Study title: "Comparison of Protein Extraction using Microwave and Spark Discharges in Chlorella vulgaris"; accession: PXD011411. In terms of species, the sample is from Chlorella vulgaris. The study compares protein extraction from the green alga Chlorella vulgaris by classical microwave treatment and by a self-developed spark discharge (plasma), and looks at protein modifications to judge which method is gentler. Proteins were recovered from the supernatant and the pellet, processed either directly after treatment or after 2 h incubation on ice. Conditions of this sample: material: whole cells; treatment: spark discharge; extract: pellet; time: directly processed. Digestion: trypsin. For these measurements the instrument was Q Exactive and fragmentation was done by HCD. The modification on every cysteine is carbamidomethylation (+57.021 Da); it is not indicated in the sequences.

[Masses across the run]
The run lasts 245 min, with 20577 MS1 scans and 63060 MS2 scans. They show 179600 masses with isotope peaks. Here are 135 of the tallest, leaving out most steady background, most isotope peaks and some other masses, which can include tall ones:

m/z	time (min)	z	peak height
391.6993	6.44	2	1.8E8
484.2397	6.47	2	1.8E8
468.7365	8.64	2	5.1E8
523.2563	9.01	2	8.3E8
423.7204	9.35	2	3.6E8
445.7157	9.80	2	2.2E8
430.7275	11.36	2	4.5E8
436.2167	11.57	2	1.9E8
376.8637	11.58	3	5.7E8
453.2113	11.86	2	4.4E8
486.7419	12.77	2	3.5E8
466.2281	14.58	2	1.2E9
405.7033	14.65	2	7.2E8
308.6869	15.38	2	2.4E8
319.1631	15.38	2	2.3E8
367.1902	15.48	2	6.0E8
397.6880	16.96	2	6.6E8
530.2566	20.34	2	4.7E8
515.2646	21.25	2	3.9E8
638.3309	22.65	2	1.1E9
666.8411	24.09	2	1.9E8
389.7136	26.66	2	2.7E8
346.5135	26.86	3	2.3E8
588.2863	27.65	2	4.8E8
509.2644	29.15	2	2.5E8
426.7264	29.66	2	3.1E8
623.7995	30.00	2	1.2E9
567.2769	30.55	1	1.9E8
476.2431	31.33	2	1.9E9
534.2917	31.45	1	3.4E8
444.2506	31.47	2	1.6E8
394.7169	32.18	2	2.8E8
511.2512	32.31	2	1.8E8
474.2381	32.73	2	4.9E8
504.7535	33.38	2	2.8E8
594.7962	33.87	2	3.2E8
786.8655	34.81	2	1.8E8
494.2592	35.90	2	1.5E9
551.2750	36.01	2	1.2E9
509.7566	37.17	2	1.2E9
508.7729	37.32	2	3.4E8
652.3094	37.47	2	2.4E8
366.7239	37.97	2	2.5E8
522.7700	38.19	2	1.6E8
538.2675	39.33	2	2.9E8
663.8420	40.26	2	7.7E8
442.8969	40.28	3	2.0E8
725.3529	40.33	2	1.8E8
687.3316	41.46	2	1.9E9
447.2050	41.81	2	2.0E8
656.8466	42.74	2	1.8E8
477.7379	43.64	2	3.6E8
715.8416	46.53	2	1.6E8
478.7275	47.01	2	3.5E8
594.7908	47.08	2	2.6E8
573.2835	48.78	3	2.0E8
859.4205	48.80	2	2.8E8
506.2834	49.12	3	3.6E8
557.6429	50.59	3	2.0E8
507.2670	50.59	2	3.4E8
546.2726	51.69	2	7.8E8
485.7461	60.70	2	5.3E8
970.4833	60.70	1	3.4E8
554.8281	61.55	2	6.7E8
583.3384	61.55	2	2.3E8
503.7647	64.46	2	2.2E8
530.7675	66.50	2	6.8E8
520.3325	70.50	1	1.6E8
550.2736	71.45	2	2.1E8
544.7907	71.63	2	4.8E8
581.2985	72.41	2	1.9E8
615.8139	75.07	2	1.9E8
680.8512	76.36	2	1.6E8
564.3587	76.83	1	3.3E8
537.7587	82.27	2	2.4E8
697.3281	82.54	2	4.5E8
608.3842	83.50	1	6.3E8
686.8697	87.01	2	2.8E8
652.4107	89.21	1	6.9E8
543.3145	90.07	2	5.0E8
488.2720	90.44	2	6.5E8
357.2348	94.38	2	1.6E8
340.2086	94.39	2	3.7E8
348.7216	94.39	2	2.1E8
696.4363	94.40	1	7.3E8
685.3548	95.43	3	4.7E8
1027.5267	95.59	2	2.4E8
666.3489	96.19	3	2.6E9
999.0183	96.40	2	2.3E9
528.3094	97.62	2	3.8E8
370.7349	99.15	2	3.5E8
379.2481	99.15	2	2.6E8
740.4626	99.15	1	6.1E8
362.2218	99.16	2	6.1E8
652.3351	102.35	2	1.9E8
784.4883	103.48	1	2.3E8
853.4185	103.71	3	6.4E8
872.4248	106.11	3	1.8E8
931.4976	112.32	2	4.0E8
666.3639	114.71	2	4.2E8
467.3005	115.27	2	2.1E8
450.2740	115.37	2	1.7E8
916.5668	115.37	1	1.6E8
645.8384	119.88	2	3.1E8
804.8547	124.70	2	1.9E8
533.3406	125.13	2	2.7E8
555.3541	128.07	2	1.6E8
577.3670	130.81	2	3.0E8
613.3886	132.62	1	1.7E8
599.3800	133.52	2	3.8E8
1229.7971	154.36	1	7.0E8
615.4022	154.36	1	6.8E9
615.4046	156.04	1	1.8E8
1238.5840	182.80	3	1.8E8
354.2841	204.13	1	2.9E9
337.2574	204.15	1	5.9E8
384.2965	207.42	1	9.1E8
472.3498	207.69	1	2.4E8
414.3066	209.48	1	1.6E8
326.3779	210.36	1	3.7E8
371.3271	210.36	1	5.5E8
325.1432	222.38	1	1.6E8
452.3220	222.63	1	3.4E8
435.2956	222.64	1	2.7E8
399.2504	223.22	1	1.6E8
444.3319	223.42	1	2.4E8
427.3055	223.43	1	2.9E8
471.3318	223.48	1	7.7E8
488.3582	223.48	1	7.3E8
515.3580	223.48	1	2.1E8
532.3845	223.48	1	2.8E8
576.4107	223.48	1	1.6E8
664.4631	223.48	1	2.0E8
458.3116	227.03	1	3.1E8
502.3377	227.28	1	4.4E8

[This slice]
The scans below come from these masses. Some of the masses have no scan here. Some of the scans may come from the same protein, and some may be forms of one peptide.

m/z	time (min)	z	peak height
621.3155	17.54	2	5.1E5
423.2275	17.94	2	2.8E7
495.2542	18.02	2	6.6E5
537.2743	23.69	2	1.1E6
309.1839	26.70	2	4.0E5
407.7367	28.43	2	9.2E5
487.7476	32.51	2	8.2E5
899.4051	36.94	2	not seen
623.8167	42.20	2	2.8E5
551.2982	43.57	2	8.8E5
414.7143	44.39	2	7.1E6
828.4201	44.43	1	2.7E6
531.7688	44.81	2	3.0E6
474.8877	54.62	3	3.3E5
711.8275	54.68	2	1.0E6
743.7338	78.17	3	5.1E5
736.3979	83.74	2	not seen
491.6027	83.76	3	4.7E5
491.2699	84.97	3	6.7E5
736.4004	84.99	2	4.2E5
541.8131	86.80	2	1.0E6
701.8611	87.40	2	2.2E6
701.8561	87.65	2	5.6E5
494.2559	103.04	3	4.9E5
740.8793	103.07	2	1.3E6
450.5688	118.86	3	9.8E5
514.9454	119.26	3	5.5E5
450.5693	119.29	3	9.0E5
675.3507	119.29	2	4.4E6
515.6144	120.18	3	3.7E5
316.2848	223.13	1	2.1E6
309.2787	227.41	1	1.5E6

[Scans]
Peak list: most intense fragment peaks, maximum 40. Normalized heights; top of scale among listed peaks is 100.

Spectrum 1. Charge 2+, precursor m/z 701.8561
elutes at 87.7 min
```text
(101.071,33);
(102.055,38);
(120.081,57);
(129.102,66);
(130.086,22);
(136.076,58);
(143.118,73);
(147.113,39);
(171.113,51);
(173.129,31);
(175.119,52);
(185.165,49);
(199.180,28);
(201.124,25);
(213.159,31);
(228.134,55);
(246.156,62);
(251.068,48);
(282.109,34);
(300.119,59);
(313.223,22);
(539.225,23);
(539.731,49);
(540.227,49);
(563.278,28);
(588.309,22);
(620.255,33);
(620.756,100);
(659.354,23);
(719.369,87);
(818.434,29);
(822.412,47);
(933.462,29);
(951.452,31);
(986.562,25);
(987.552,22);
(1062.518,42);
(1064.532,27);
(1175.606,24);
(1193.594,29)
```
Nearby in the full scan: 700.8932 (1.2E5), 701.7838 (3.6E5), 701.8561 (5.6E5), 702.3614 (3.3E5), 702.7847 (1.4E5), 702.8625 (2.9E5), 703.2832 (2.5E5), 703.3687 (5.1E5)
Leading candidate: GLGLEDVGVTTDAR (fairly confident)
Protein: Dihydrolipoyl dehydrogenase (D9Q98_002561, A0A9D4YZU2)
Matched peaks: imm E at 102.055 | a2 at 143.118 | b2 at 171.113 | y1 at 175.119 | b3 at 228.134 | y2 at 246.156 | y5 at 563.278 | y7 at 719.369 | y8 at 818.434 | y9 at 933.462

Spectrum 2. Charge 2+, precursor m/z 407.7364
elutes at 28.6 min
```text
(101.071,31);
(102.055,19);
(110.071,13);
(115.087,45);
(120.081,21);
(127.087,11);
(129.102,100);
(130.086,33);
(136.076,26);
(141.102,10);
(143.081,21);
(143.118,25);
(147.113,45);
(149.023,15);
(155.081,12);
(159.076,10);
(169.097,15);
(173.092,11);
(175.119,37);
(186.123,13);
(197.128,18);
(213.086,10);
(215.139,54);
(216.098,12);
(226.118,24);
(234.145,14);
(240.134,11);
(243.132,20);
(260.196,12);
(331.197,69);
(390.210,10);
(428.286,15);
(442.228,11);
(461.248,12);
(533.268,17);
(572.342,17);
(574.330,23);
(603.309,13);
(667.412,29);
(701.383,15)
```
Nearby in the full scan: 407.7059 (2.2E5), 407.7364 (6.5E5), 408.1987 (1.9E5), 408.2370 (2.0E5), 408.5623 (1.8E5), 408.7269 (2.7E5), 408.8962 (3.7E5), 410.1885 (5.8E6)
Leading candidate: LELQPSK (fairly confident)
Protein: Dihydrolipoyl dehydrogenase (D9Q98_002561, A0A9D4YZU2)
Matched peaks: imm Q at 101.071 | imm E at 102.055 | y1-H2O at 129.102 | y1-NH3 at 130.086 | y1 at 147.113 | a2 at 215.139 | y2 at 234.145 | b2 at 243.132 | y3 at 331.197 | y4-NH3 at 442.228 | y5 at 572.342 | y6 at 701.383

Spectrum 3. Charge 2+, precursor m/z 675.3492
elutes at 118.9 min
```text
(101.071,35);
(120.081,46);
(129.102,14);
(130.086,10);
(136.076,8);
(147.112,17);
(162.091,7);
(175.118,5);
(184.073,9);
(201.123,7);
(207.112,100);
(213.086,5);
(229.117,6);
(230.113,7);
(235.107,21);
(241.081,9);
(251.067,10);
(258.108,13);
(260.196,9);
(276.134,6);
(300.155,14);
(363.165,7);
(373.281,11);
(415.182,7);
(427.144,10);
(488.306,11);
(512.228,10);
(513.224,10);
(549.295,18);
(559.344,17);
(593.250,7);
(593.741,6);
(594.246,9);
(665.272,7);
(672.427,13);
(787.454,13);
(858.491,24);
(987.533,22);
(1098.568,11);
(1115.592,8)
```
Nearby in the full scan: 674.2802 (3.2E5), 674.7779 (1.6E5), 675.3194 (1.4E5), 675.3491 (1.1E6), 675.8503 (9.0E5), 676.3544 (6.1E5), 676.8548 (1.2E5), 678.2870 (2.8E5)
Leading candidate: SFQEADLADLLK (confident)
Protein: Uncharacterized protein (D9Q98_008282, A0A9D4YT33)
Matched peaks: imm Q at 101.071 | imm F at 120.081 | y1-H2O at 129.102 | y1-NH3 at 130.086 | y1 at 147.112 | internal DL-CO at 201.123 | a2 at 207.112 | internal DL at 229.117 | internal QE-CO at 230.113 | b2 at 235.107 | internal QE at 258.108 | y2 at 260.196 | internal FQ at 276.134 | internal ADL at 300.155 | b3 at 363.165 | y3 at 373.281 | internal DLAD at 415.182 | y4 at 488.306 | y10-H2O 2+ at 549.295 | y5 at 559.344 | y6 at 672.427 | y7 at 787.454 | y8 at 858.491 | y9 at 987.533 | y10-NH3 at 1098.568 | y10 at 1115.592

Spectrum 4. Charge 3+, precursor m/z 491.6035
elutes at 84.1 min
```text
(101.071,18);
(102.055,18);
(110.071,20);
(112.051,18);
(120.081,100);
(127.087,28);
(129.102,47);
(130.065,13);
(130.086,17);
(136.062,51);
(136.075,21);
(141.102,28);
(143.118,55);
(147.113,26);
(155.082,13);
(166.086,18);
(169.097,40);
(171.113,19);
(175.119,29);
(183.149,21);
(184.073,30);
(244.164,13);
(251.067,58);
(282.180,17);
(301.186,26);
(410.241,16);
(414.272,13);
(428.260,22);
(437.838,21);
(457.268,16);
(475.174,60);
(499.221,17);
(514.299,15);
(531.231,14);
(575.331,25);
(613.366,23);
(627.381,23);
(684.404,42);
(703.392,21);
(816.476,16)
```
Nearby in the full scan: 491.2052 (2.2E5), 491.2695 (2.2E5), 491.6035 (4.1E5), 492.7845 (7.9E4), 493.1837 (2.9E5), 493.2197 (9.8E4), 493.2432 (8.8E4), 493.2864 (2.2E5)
Leading candidate: GLSM[Oxidation]AQALAAQLGPK with an M+1 precursor (confident)
Protein: Uncharacterized protein (D9Q98_008282, A0A9D4YT33)
Matched peaks: imm Q at 101.071 | y1-H2O at 129.102 | y1-NH3 at 130.086 | a2 at 143.118 | y1 at 147.113 | b2 at 171.113 | y2 at 244.164 | y3 at 301.186 | y4 at 414.272 | y6 at 613.366 | y7 at 684.404

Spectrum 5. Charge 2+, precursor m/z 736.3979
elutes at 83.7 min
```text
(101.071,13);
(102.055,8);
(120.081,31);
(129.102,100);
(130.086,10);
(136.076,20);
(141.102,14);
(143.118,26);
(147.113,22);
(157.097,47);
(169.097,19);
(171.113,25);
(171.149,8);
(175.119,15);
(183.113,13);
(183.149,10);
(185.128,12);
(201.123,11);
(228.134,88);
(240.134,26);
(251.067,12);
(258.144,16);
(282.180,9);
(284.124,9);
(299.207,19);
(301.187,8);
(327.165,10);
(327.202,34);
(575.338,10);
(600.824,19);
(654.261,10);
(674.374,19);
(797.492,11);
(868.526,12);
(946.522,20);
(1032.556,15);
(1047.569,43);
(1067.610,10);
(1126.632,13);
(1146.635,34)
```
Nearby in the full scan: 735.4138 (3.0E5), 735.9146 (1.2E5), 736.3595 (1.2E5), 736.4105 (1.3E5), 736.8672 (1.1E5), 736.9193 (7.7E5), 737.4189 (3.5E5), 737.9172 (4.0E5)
Leading candidate: GLSM[Oxidation]AQALAAQLGPK (confident)
Protein: Uncharacterized protein (D9Q98_008282, A0A9D4YT33)
Matched peaks: imm Q at 101.071 | y1-H2O at 129.102 | y1-NH3 at 130.086 | a2 at 143.118 | y1 at 147.113 | b2 at 171.113 | b3-H2O at 240.134 | b3 at 258.144 | y3 at 301.187 | y8 at 797.492 | y9 at 868.526 | y11 at 1067.610
Another precursor seems to contribute: GVAVVTGNTVESIVK/2 at m/z 736.92, with b2 at 157.097 | b3 at 228.134 | b4 at 327.202 | y5 at 575.338 | y9 at 946.522 | y10 at 1047.569 | y11 at 1146.635

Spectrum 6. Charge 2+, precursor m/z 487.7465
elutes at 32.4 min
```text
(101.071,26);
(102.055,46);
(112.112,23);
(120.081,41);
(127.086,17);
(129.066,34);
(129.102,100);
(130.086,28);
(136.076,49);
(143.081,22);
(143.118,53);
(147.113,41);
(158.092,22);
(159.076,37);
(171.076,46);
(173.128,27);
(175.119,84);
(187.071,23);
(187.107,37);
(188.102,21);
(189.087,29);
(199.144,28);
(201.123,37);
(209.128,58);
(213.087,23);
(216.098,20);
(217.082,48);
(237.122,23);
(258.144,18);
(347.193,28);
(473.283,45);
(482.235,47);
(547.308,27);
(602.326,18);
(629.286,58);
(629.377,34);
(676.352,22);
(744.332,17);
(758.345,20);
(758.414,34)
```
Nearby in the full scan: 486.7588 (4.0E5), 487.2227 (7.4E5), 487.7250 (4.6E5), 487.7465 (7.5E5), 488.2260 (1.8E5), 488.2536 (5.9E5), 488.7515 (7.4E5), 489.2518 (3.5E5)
Leading candidate: TDEGVANLR (confident)
Protein: Methylenetetrahydrofolate reductase (NAD(P)H) (D9Q98_005757, A0A9D4TMM2)
Matched peaks: imm E at 102.055 | y1-NH3 at 158.092 | y1 at 175.119 | a2 at 189.087 | b2 at 217.082 | y4 at 473.283 | y6 at 629.377 | y7 at 758.414

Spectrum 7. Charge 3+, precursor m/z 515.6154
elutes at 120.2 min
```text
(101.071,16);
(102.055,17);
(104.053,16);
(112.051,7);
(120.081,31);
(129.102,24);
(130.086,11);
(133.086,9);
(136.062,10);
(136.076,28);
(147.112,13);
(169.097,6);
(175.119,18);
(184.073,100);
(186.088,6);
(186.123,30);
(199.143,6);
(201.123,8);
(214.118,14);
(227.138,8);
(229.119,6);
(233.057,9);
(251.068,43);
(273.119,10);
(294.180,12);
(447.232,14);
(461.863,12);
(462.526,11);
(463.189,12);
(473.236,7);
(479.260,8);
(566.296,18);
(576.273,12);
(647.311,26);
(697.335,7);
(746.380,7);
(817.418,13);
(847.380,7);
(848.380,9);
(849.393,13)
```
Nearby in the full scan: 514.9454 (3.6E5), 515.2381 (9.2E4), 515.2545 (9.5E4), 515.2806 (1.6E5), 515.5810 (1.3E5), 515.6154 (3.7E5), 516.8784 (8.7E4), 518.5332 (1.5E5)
Leading candidate: NVLSAIQAVAEASNR with an M+2 precursor (confident)
Protein: Uncharacterized protein (D9Q98_000691, A0A9D4TYW3)
Matched peaks: imm Q at 101.071 | imm E at 102.055 | y1 at 175.119 | a2 at 186.123 | b2 at 214.118 | internal ASN at 273.119 | y4 at 447.232 | y9 2+ at 473.236 | y5 at 576.273 | y6 at 647.311 | y7 at 746.380 | y8 at 817.418

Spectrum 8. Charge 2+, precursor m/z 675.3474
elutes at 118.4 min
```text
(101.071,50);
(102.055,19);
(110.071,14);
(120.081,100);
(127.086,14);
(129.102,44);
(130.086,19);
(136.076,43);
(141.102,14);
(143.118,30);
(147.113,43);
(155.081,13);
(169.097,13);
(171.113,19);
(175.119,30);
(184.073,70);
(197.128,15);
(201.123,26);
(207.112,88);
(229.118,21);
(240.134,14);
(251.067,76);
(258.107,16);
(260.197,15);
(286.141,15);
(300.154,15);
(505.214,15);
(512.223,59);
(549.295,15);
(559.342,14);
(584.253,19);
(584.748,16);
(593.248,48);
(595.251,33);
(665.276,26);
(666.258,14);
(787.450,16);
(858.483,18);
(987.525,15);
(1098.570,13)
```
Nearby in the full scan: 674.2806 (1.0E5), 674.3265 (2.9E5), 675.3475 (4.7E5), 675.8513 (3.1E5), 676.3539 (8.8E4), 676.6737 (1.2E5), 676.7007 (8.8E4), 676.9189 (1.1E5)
The same precursor as scan 3. Recurring here: that scan's y1, y2, y5, y7, y8 and y9.
Leading candidate: SFQEADLADLLK (fairly confident)
Protein: Uncharacterized protein (D9Q98_008282, A0A9D4YT33)
Matched peaks: imm Q at 101.071 | imm E at 102.055 | imm F at 120.081 | y1-H2O at 129.102 | y1-NH3 at 130.086 | y1 at 147.113 | a2 at 207.112 | y2 at 260.197 | internal ADL at 300.154 | y10-H2O 2+ at 549.295 | y5 at 559.342 | y7 at 787.450 | y8 at 858.483 | y9 at 987.525 | y10-NH3 at 1098.570

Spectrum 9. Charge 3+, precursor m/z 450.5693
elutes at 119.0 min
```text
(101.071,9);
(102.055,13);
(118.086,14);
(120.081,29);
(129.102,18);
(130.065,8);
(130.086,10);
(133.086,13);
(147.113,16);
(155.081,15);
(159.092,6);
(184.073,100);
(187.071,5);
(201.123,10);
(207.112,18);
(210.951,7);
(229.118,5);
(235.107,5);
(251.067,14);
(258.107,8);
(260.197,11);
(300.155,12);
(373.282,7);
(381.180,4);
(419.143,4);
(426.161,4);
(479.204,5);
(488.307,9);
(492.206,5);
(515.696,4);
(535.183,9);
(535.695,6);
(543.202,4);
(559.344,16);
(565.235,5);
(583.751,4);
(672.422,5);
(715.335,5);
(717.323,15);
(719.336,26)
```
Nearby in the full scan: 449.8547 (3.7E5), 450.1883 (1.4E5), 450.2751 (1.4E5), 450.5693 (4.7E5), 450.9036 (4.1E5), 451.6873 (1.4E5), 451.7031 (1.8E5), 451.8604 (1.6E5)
Same neutral mass as scan 3, in a different charge state and at about the same time. Shared peaks include that scan's b2, y1, y2, y3, y4, y5 and y6.
Leading candidate: SFQEADLADLLK (confident)
Protein: Uncharacterized protein (D9Q98_008282, A0A9D4YT33)
Matched peaks: imm Q at 101.071 | imm E at 102.055 | imm F at 120.081 | y1-H2O at 129.102 | y1-NH3 at 130.086 | y1 at 147.113 | a2 at 207.112 | b2 at 235.107 | y2 at 260.197 | internal ADL at 300.155 | y3 at 373.282 | y4 at 488.307 | b4 at 492.206 | y5 at 559.344 | y6 at 672.422

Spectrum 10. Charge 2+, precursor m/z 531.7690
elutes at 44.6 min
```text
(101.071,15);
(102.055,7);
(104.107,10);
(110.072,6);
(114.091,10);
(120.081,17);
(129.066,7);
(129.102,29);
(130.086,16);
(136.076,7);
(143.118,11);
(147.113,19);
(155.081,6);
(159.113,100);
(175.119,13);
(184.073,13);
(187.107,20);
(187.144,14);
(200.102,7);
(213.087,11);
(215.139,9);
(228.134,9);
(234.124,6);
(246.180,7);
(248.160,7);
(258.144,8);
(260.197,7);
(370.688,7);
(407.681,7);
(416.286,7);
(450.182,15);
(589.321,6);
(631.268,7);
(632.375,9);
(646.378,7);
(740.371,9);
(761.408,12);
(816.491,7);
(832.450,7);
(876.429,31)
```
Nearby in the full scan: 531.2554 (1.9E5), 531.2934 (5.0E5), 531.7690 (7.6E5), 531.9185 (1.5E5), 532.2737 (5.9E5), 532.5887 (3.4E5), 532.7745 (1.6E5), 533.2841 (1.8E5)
Leading candidate: SVDDTEGLVK (fairly confident)
Protein: Dihydrolipoyl dehydrogenase (D9Q98_002561, A0A9D4YZU2)
Matched peaks: imm E at 102.055 | y1-H2O at 129.102 | y1-NH3 at 130.086 | y1 at 147.113 | a2 at 159.113 | b2 at 187.107 | y2 at 246.180 | y4 at 416.286 | y6 at 646.378 | y7 at 761.408 | y8 at 876.429

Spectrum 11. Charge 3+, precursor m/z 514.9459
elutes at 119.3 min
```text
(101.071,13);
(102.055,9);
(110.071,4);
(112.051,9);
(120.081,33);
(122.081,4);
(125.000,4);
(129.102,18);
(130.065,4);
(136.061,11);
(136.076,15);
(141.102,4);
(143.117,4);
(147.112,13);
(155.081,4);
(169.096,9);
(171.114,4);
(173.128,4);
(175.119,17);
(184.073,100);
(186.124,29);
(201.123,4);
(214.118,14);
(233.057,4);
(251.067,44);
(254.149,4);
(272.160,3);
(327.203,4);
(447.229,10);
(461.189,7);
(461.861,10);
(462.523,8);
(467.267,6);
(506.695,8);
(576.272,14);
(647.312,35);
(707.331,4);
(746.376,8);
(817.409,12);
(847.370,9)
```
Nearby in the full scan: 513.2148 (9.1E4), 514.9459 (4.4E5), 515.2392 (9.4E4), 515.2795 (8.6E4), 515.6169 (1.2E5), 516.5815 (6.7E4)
Leading candidate: NVLSAIQAVAEASNR (confident)
Protein: Uncharacterized protein (D9Q98_000691, A0A9D4TYW3)
Matched peaks: imm Q at 101.071 | imm E at 102.055 | y1 at 175.119 | a2 at 186.124 | b2 at 214.118 | internal LSA-H2O at 254.149 | internal LSA at 272.160 | b3 at 327.203 | y4 at 447.229 | b5-H2O at 467.267 | y5 at 576.272 | y6 at 647.312 | y7 at 746.376 | y8 at 817.409

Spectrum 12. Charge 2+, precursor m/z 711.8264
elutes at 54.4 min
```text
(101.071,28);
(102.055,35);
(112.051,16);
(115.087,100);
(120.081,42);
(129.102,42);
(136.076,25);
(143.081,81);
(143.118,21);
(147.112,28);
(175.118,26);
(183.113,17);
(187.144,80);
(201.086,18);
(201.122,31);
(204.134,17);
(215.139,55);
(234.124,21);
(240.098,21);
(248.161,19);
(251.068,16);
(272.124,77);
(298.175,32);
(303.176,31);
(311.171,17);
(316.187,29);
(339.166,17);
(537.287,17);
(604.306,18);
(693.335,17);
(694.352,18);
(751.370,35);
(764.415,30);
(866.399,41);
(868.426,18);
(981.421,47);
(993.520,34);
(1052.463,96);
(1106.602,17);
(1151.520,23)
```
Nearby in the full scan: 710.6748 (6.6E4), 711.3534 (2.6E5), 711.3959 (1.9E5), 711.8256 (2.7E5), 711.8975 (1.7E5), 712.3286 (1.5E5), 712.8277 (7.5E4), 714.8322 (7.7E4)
Leading candidate: AAEVADDFTAEQR (confident)
Protein: Uncharacterized protein (D9Q98_000691, A0A9D4TYW3)
Matched peaks: imm Q at 101.071 | imm E at 102.055 | a2 at 115.087 | imm F at 120.081 | b2 at 143.081 | y1 at 175.118 | internal AE at 201.086 | b3 at 272.124 | y2 at 303.176 | y5 at 604.306 | y6 at 751.370 | y7 at 866.399 | y8 at 981.421 | y9 at 1052.463 | y10 at 1151.520

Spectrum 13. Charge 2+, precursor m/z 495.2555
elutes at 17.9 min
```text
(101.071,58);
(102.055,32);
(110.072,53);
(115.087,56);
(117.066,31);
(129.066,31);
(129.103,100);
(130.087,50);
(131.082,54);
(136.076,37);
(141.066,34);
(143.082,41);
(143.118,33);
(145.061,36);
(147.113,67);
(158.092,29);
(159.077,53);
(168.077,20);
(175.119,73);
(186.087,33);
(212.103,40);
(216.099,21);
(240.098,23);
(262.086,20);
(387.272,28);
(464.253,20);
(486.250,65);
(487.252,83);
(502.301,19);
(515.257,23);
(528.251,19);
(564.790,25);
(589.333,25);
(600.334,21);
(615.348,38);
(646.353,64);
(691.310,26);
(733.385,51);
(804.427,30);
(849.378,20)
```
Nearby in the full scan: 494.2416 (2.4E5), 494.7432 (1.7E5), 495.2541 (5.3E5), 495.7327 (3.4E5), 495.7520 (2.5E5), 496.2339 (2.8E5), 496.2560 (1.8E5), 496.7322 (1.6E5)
Leading candidate: QGASGSDIVR (confident)
Protein: Uncharacterized protein (D9Q98_000691, A0A9D4TYW3)
Matched peaks: a1 at 101.071 | a2 at 158.092 | b2-H2O at 168.077 | y1 at 175.119 | b2 at 186.087 | internal GAS at 216.099 | b3-NH3 at 240.098 | y3 at 387.272 | prec-H2O 2+ at 486.250 | y4 at 502.301 | y5 at 589.333 | y6 at 646.353 | y7 at 733.385 | y8 at 804.427

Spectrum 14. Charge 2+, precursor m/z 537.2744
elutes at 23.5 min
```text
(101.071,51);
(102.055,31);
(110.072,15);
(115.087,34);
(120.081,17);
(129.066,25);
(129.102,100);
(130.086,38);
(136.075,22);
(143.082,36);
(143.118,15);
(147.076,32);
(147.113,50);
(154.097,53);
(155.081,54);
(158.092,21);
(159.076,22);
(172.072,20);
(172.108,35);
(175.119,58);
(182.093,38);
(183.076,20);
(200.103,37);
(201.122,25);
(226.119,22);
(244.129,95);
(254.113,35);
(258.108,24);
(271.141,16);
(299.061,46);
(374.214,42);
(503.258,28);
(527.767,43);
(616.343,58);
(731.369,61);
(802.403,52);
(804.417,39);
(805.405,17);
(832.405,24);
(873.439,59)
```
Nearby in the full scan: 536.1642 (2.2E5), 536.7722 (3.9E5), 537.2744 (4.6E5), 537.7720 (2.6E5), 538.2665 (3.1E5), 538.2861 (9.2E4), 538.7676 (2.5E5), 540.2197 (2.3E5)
Leading candidate: QAAADLEAQR with an M+1 precursor (confident)
Protein: Uncharacterized protein (D9Q98_005314, A0A9D4TP73)
Matched peaks: a1 at 101.071 | imm E at 102.055 | internal AA-CO at 115.087 | internal AA at 143.082 | y1-NH3 at 158.092 | a2 at 172.108 | y1 at 175.119 | b2-H2O at 182.093 | b2-NH3 at 183.076 | b2 at 200.103 | b3-NH3 at 254.113 | internal AAD at 258.108 | b3 at 271.141 | y3 at 374.214 | y4 at 503.258 | prec-H2O 2+ at 527.767 | y5 at 616.343 | y6 at 731.369 | y7 at 802.403 | y8 at 873.439

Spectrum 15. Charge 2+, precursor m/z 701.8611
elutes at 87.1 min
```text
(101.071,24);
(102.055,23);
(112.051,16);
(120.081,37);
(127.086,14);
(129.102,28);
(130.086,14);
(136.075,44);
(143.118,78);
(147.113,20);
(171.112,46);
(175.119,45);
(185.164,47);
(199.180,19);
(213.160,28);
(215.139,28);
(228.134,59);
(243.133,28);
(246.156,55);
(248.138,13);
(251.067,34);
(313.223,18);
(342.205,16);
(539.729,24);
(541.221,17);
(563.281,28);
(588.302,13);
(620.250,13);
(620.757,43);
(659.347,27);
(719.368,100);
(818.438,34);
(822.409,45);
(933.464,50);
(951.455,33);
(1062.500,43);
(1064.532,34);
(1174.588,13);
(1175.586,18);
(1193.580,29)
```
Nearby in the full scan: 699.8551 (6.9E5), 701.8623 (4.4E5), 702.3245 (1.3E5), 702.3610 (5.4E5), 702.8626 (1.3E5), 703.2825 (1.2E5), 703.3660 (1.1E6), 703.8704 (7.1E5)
Same precursor as scan 1. Shared peaks include scan 1's b2, b3, y1, y2, y5, y7, y8 and y9.
Leading candidate: GLGLEDVGVTTDAR (confident)
Protein: Dihydrolipoyl dehydrogenase (D9Q98_002561, A0A9D4YZU2)
Matched peaks: imm E at 102.055 | a2 at 143.118 | b2 at 171.112 | y1 at 175.119 | internal LE-CO at 215.139 | b3 at 228.134 | internal LE at 243.133 | y2 at 246.156 | y5 at 563.281 | y11 2+ at 588.302 | y7 at 719.368 | y8 at 818.438 | y9 at 933.464 | y10 at 1062.500 | y11 at 1175.586

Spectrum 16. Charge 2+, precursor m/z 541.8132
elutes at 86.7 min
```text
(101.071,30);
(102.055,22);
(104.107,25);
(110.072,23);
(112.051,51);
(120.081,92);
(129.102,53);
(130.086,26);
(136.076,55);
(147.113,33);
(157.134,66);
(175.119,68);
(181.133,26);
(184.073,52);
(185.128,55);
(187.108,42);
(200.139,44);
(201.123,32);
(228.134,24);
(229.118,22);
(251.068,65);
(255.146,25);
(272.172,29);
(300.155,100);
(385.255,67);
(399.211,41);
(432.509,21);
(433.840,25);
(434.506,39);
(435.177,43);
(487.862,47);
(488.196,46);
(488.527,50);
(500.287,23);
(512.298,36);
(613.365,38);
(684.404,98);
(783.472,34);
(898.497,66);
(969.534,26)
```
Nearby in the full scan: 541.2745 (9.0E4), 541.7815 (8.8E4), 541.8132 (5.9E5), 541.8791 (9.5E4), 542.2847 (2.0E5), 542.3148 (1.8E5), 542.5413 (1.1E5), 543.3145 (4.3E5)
Leading candidate: LADVALDLPR (confident)
Protein: MI domain-containing protein (D9Q98_007834, A0A9D4THK8)
Matched peaks: a2 at 157.134 | y1 at 175.119 | b2 at 185.128 | y2-NH3 at 255.146 | y2 at 272.172 | b3 at 300.155 | y3 at 385.255 | y4 at 500.287 | y5 at 613.365 | y6 at 684.404 | y7 at 783.472 | y8 at 898.497 | y9 at 969.534

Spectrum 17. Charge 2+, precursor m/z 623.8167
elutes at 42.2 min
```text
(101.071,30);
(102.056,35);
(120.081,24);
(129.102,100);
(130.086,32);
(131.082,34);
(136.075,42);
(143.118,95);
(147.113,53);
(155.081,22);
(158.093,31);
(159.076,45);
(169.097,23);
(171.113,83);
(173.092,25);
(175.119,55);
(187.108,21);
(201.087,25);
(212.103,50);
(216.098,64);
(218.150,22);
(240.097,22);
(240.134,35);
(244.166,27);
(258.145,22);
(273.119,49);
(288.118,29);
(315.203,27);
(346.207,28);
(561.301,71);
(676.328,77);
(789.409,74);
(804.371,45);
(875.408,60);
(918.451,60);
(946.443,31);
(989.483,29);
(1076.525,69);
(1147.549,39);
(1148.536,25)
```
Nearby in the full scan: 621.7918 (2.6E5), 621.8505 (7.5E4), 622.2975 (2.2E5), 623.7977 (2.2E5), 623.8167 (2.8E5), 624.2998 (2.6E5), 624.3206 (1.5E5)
Leading candidate: VASAELDGETVR (confident)
Protein: Dihydrolipoyl dehydrogenase (D9Q98_002561, A0A9D4YZU2)
Matched peaks: imm E at 102.056 | internal AS-CO at 131.082 | a2 at 143.118 | y1-NH3 at 158.093 | internal AS at 159.076 | b2 at 171.113 | internal AE-CO at 173.092 | y1 at 175.119 | internal AE at 201.087 | b3-H2O at 240.134 | b3 at 258.145 | internal SAE at 288.118 | y5 at 561.301 | y6 at 676.328 | y7 at 789.409 | y8 at 918.451 | y9 at 989.483 | y10 at 1076.525 | y11 at 1147.549
Another precursor seems to contribute: VSNAADDVEGAAK/2 at m/z 623.80, with y1 at 147.113 | b2 at 187.108 | y2 at 218.150 | y4 at 346.207 | y8 at 804.371 | y9 at 875.408 | y10 at 946.443

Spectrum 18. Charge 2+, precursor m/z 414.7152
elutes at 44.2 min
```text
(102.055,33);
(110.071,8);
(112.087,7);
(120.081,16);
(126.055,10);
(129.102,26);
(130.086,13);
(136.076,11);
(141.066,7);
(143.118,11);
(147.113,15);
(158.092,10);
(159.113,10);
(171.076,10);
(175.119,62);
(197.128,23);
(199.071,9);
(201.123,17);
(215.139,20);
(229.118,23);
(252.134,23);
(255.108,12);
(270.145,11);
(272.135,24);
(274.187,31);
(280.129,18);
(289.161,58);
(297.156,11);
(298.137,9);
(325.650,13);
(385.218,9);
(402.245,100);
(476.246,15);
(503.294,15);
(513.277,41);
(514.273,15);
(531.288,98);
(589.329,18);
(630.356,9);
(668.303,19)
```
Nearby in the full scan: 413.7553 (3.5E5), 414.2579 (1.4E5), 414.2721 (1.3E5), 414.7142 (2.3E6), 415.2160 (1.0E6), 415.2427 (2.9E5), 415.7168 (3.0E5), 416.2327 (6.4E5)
Leading candidate: [Gln->pyro-Glu]-QSVELNR (confident)
Protein: Photosystem II reaction center protein L (psbL, P56339)
Matched peaks: imm E at 102.055 | imm R-NH3 at 112.087 | y1-NH3 at 158.092 | a2 at 171.076 | y1 at 175.119 | b2 at 199.071 | internal VE-CO at 201.123 | internal VE at 229.118 | a3 at 270.145 | y2-NH3 at 272.135 | b3-H2O at 280.129 | y2 at 289.161 | b3 at 298.137 | y3-NH3 at 385.218 | y3 at 402.245 | y4-H2O at 513.277 | y4 at 531.288 | y5 at 630.356

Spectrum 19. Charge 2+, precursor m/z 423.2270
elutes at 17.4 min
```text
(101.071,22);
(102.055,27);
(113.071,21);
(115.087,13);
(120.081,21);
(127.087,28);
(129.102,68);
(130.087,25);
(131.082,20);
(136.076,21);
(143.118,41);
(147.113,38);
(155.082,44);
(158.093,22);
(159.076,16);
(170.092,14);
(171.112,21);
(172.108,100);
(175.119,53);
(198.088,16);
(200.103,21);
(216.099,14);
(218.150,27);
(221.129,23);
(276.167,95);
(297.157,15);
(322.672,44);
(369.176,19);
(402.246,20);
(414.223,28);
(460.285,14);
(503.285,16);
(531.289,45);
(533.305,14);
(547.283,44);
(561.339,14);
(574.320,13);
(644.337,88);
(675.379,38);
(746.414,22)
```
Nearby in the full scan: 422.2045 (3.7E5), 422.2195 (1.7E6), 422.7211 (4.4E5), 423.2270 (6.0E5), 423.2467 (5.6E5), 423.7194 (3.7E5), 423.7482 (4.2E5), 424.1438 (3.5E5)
Against scan 18, this peptide measures about 17.02 Da heavier. Shared peaks include scan 18's y1, y3 and y4. Moved by the same mass: scan 18's b2 to 216.099.
Leading candidate: QSVELNR (confident)
Protein: Photosystem II reaction center protein L (psbL, P56339)
Matched peaks: a1 at 101.071 | imm E at 102.055 | y1-NH3 at 158.093 | y1 at 175.119 | b2-H2O at 198.088 | b2 at 216.099 | b3-H2O at 297.157 | y3 at 402.246 | prec-H2O 2+ at 414.223 | y4 at 531.289
Another precursor seems to contribute: VANTVSVR/2 at m/z 423.25, with b2 at 171.112 | y4 at 460.285 | y5 at 561.339 | y6 at 675.379 | y7 at 746.414

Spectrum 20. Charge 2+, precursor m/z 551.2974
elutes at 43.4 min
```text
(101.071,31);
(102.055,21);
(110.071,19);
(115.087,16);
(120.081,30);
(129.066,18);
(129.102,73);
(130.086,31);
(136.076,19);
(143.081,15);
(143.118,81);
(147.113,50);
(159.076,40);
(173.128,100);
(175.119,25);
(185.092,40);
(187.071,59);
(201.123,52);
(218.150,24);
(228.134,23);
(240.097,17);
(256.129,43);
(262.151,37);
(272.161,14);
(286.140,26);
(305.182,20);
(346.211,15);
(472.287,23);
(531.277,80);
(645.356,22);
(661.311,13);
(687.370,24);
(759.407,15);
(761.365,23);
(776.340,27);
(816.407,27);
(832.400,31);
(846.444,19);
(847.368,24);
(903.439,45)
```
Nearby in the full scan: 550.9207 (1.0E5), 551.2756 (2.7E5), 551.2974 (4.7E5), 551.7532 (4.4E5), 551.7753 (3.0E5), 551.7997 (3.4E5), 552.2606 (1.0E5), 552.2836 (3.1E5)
Leading candidate: QQSLADGLAAK (fairly confident)
Protein: Methylenetetrahydrofolate reductase (NAD(P)H) (D9Q98_005757, A0A9D4TMM2)
Matched peaks: a1 at 101.071 | y1-H2O at 129.102 | y1-NH3 at 130.086 | y1 at 147.113 | y2-NH3 at 201.123 | y2 at 218.150 | b2-NH3 at 240.097 | y3-NH3 at 272.161 | y7 at 645.356
Another precursor seems to contribute: DAVEGVPEGTK/2 at m/z 551.28, with b2 at 187.071 | b3 at 286.140 | y3 at 305.182 | y5 at 531.277 | y7 at 687.370 | y8 at 816.407

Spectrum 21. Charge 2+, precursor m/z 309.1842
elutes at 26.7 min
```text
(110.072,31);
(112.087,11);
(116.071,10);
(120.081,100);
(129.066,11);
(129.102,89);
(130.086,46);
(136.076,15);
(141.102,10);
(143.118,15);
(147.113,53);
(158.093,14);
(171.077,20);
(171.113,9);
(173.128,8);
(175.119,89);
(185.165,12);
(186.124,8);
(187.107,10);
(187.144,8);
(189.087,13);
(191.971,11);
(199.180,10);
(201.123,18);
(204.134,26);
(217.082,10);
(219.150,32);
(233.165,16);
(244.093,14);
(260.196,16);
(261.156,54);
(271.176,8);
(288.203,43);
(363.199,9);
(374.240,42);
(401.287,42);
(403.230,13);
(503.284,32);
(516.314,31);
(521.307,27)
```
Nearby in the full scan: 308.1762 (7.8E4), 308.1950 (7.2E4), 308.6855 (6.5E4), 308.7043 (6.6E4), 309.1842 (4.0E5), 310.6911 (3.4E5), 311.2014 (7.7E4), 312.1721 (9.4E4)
Leading candidate: TLAAGGK (fairly confident)
Protein: Uncharacterized protein (D9Q98_007231, A0A9D4TL28)
Matched peaks: y1-H2O at 129.102 | y1-NH3 at 130.086 | y1 at 147.113 | y2-H2O at 186.124 | y2-NH3 at 187.107 | a2 at 187.144 | y2 at 204.134 | y3 at 261.156 | y5 at 403.230 | y6 at 516.314

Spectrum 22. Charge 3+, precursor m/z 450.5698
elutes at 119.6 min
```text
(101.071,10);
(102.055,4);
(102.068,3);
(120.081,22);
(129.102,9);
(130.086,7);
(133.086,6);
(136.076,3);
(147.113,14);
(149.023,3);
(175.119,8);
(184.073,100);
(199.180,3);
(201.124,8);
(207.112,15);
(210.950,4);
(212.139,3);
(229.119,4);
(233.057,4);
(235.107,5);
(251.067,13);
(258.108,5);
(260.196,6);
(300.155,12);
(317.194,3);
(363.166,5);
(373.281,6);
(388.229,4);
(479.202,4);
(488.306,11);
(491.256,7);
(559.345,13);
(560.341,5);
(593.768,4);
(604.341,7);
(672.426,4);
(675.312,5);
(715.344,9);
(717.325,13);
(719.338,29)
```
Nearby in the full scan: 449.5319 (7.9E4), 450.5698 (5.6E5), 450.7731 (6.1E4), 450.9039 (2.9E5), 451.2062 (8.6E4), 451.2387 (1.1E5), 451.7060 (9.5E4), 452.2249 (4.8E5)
The same precursor as scan 9. The peaks in common include scan 9's b2, y1, y2, y3, y4, y5 and y6.
Leading candidate: SFQEADLADLLK (confident)
Protein: Uncharacterized protein (D9Q98_008282, A0A9D4YT33)
Matched peaks: imm Q at 101.071 | imm E at 102.055 | imm F at 120.081 | y1-H2O at 129.102 | y1-NH3 at 130.086 | y1 at 147.113 | a2 at 207.112 | b2 at 235.107 | y2 at 260.196 | internal ADL at 300.155 | b3 at 363.166 | y3 at 373.281 | y4 at 488.306 | y5 at 559.345 | y6 at 672.426

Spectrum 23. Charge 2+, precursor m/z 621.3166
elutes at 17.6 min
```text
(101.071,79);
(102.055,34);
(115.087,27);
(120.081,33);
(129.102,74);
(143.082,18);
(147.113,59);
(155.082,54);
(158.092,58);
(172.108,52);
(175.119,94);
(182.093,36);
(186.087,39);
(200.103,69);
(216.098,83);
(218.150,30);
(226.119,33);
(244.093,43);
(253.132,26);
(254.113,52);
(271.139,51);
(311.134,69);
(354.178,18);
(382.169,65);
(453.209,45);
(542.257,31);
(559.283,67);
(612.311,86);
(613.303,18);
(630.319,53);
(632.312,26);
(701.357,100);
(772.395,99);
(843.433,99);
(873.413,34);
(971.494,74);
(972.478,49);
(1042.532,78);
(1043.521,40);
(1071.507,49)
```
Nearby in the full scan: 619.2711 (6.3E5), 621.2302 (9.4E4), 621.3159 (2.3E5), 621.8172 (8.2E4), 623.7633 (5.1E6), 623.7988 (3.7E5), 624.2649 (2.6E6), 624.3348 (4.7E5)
Leading candidate: QAAGAAAAAPATDR (confident)
Protein: Uncharacterized protein (D9Q98_005314, A0A9D4TP73)
Matched peaks: a1 at 101.071 | internal AA-CO at 115.087 | internal AA at 143.082 | y1-NH3 at 158.092 | a2 at 172.108 | y1 at 175.119 | b2-H2O at 182.093 | b2 at 200.103 | b3-H2O at 253.132 | b3-NH3 at 254.113 | b3 at 271.139 | b4-NH3 at 311.134 | b5-NH3 at 382.169 | b6-NH3 at 453.209 | y5-NH3 at 542.257 | y5 at 559.283 | b8 at 612.311 | y6-NH3 at 613.303 | y6 at 630.319 | y7 at 701.357 | y8 at 772.395 | y9 at 843.433 | y11 at 971.494 | y12 at 1042.532

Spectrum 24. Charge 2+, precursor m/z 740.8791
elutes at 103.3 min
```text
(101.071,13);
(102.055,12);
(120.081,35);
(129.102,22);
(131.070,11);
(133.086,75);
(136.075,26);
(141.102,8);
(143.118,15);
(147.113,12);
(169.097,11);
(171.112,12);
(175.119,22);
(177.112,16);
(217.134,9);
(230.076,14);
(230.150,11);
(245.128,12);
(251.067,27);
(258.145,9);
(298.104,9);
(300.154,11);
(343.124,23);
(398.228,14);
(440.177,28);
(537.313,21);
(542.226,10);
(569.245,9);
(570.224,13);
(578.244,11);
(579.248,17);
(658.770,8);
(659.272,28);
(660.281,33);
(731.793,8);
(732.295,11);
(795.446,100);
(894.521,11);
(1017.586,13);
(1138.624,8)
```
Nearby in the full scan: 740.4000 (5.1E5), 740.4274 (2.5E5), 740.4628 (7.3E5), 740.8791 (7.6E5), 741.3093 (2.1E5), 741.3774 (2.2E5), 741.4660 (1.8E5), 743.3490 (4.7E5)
Leading candidate: [Acetyl]-ADNPFVPPAAAAAAR (fairly confident)
Protein: Mitochondrial import receptor subunit TOM40 (D9Q98_010383, A0A9D4TRT5)
Matched peaks: imm F at 120.081 | y1 at 175.119 | b3 at 343.124 | y9 2+ at 398.228 | b4 at 440.177 | b5-NH3 at 570.224 | y9 at 795.446 | y10 at 894.521

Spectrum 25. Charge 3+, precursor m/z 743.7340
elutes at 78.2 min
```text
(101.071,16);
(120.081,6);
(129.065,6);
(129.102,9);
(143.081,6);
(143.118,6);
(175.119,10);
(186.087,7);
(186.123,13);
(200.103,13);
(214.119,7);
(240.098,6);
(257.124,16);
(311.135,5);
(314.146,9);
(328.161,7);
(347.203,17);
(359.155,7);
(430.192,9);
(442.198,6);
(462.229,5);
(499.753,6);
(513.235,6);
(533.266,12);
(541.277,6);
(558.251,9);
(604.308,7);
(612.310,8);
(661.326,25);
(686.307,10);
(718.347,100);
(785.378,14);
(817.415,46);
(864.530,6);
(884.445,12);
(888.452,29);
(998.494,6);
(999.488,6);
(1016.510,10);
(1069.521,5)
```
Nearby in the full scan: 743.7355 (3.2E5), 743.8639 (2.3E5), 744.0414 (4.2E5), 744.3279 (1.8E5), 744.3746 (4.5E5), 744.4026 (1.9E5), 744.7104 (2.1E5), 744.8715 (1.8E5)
Leading candidate: QAAGAAAAAPATDRSSAASAVLAAR with an M+3 precursor (doubtful) or AAAAEAVDLKAALEAATAERQR with an M+3 precursor (doubtful)
Protein: Uncharacterized protein (D9Q98_005314, A0A9D4TP73), if the peptide is right
Matched peaks for the leading candidate: a1 at 101.071 | y1 at 175.119 | b2 at 200.103 | b4-NH3 at 311.135 | b4 at 328.161 | b7 at 541.277 | b8 at 612.310

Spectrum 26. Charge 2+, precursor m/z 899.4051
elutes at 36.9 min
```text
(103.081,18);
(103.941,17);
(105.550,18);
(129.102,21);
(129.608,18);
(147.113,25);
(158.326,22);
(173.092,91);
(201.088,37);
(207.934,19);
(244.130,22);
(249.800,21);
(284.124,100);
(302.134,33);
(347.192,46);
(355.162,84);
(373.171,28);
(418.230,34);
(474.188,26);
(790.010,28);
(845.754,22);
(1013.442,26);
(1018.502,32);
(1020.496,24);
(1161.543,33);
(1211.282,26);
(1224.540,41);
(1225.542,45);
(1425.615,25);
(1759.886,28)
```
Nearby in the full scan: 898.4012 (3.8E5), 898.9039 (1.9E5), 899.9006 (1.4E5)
Leading candidate: AETAAQGM[Oxidation]ADDSTLAAEK with an M+2 precursor (fairly confident)
Protein: Uncharacterized protein (D9Q98_005314, A0A9D4TP73)
Matched peaks: y1-H2O at 129.102 | y1 at 147.113 | a2 at 173.092 | b2 at 201.088 | internal TAA at 244.130 | b3-H2O at 284.124 | b3 at 302.134 | y3 at 347.192 | b4-H2O at 355.162 | b4 at 373.171 | y4 at 418.230 | y12 at 1224.540 | y12 13C at 1225.542

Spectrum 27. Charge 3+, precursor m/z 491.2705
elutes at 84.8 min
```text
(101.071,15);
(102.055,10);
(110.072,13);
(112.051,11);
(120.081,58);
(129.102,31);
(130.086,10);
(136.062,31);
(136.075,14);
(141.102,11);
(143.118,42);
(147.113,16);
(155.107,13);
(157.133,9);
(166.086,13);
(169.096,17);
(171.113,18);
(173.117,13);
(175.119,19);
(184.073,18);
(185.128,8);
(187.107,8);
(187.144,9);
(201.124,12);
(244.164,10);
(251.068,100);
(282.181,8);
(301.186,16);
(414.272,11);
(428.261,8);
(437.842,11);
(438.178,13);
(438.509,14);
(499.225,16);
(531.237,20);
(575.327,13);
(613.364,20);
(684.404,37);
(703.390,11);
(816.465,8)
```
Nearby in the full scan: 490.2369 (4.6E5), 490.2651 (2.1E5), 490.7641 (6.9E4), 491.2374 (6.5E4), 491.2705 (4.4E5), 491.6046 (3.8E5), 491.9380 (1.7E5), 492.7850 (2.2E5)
The same neutral mass as scan 5, at another charge. Shared peaks include that scan's b2, y1 and y3.
Leading candidate: GLSM[Oxidation]AQALAAQLGPK (confident)
Protein: Uncharacterized protein (D9Q98_008282, A0A9D4YT33)
Matched peaks: imm Q at 101.071 | y1-H2O at 129.102 | y1-NH3 at 130.086 | a2 at 143.118 | y1 at 147.113 | b2 at 171.113 | y2 at 244.164 | y3 at 301.186 | y4 at 414.272 | y6 at 613.364 | y7 at 684.404

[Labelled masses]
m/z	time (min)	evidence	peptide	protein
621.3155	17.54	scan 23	QAAGAAAAAPATDR	Uncharacterized protein (A0A9D4TP73)
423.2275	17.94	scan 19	QSVELNR	psbL
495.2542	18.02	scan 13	QGASGSDIVR	Uncharacterized protein (A0A9D4TYW3)
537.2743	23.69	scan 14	QAAADLEAQR with an M+1 precursor	Uncharacterized protein (A0A9D4TP73)
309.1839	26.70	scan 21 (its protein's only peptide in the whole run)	TLAAGGK	Uncharacterized protein (A0A9D4TL28) (rests on one peptide)
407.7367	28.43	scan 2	LELQPSK	Dihydrolipoyl dehydrogenase (A0A9D4YZU2)
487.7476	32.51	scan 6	TDEGVANLR	Methylenetetrahydrofolate reductase (NAD(P)H) (A0A9D4TMM2)
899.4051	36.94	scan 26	AETAAQGM[Oxidation]ADDSTLAAEK with an M+2 precursor	Uncharacterized protein (A0A9D4TP73)
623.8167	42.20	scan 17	VASAELDGETVR	Dihydrolipoyl dehydrogenase (A0A9D4YZU2)
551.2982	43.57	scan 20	QQSLADGLAAK	Methylenetetrahydrofolate reductase (NAD(P)H) (A0A9D4TMM2)
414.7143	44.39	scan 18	[Gln->pyro-Glu]-QSVELNR	psbL
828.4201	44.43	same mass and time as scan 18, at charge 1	[Gln->pyro-Glu]-QSVELNR	psbL
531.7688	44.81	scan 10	SVDDTEGLVK	Dihydrolipoyl dehydrogenase (A0A9D4YZU2)
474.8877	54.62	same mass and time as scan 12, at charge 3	AAEVADDFTAEQR	Uncharacterized protein (A0A9D4TYW3)
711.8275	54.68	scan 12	AAEVADDFTAEQR	Uncharacterized protein (A0A9D4TYW3)
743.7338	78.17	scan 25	QAAGAAAAAPATDRSSAASAVLAAR with an M+3 precursor (only a guess)	Uncharacterized protein (A0A9D4TP73), if the peptide is right
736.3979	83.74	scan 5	GLSM[Oxidation]AQALAAQLGPK	Uncharacterized protein (A0A9D4YT33)
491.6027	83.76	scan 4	GLSM[Oxidation]AQALAAQLGPK with an M+1 precursor	Uncharacterized protein (A0A9D4YT33)
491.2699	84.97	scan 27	GLSM[Oxidation]AQALAAQLGPK	Uncharacterized protein (A0A9D4YT33)
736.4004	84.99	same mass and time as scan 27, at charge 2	GLSM[Oxidation]AQALAAQLGPK	Uncharacterized protein (A0A9D4YT33)
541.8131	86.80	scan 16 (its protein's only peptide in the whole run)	LADVALDLPR	MI domain-containing protein (A0A9D4THK8) (rests on one peptide)
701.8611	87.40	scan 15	GLGLEDVGVTTDAR	Dihydrolipoyl dehydrogenase (A0A9D4YZU2)
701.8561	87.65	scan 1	GLGLEDVGVTTDAR	Dihydrolipoyl dehydrogenase (A0A9D4YZU2)
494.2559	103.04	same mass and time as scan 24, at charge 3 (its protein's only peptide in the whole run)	[Acetyl]-ADNPFVPPAAAAAAR	Mitochondrial import receptor subunit TOM40 (A0A9D4TRT5) (rests on one peptide)
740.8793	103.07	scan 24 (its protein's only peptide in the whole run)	[Acetyl]-ADNPFVPPAAAAAAR	Mitochondrial import receptor subunit TOM40 (A0A9D4TRT5) (rests on one peptide)
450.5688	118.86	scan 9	SFQEADLADLLK	Uncharacterized protein (A0A9D4YT33)
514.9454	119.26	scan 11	NVLSAIQAVAEASNR	Uncharacterized protein (A0A9D4TYW3)
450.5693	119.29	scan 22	SFQEADLADLLK	Uncharacterized protein (A0A9D4YT33)
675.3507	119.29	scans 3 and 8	SFQEADLADLLK	Uncharacterized protein (A0A9D4YT33)
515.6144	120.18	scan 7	NVLSAIQAVAEASNR with an M+2 precursor	Uncharacterized protein (A0A9D4TYW3)
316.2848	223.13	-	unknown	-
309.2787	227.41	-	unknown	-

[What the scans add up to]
- Scans 1, 2, 10, 15 and 17: 4 peptides of Dihydrolipoyl dehydrogenase (D9Q98_002561, A0A9D4YZU2). These scans cover residues 260-278, 303-316 and 413-422 of its 491 residues.
- Scans 3, 4, 5, 8, 9, 22 and 27: 2 peptides of Uncharacterized protein (D9Q98_008282, A0A9D4YT33). These scans cover residues 105-119 and 125-136 of its 174 residues.
- Scans 6 and 20: 2 peptides of Methylenetetrahydrofolate reductase (NAD(P)H) (D9Q98_005757, A0A9D4TMM2). These scans cover residues 28-36 and 307-317 of its 328 residues.
- Scans 7, 11, 12 and 13: 3 peptides of Uncharacterized protein (D9Q98_000691, A0A9D4TYW3). These scans cover residues 119-143 and 229-241 of its 1191 residues.
- Scans 14, 23 and 26: 3 peptides of Uncharacterized protein (D9Q98_005314, A0A9D4TP73). These scans cover residues 179-192, 508-517 and 689-706 of its 1183 residues. Scan 25 may belong here too.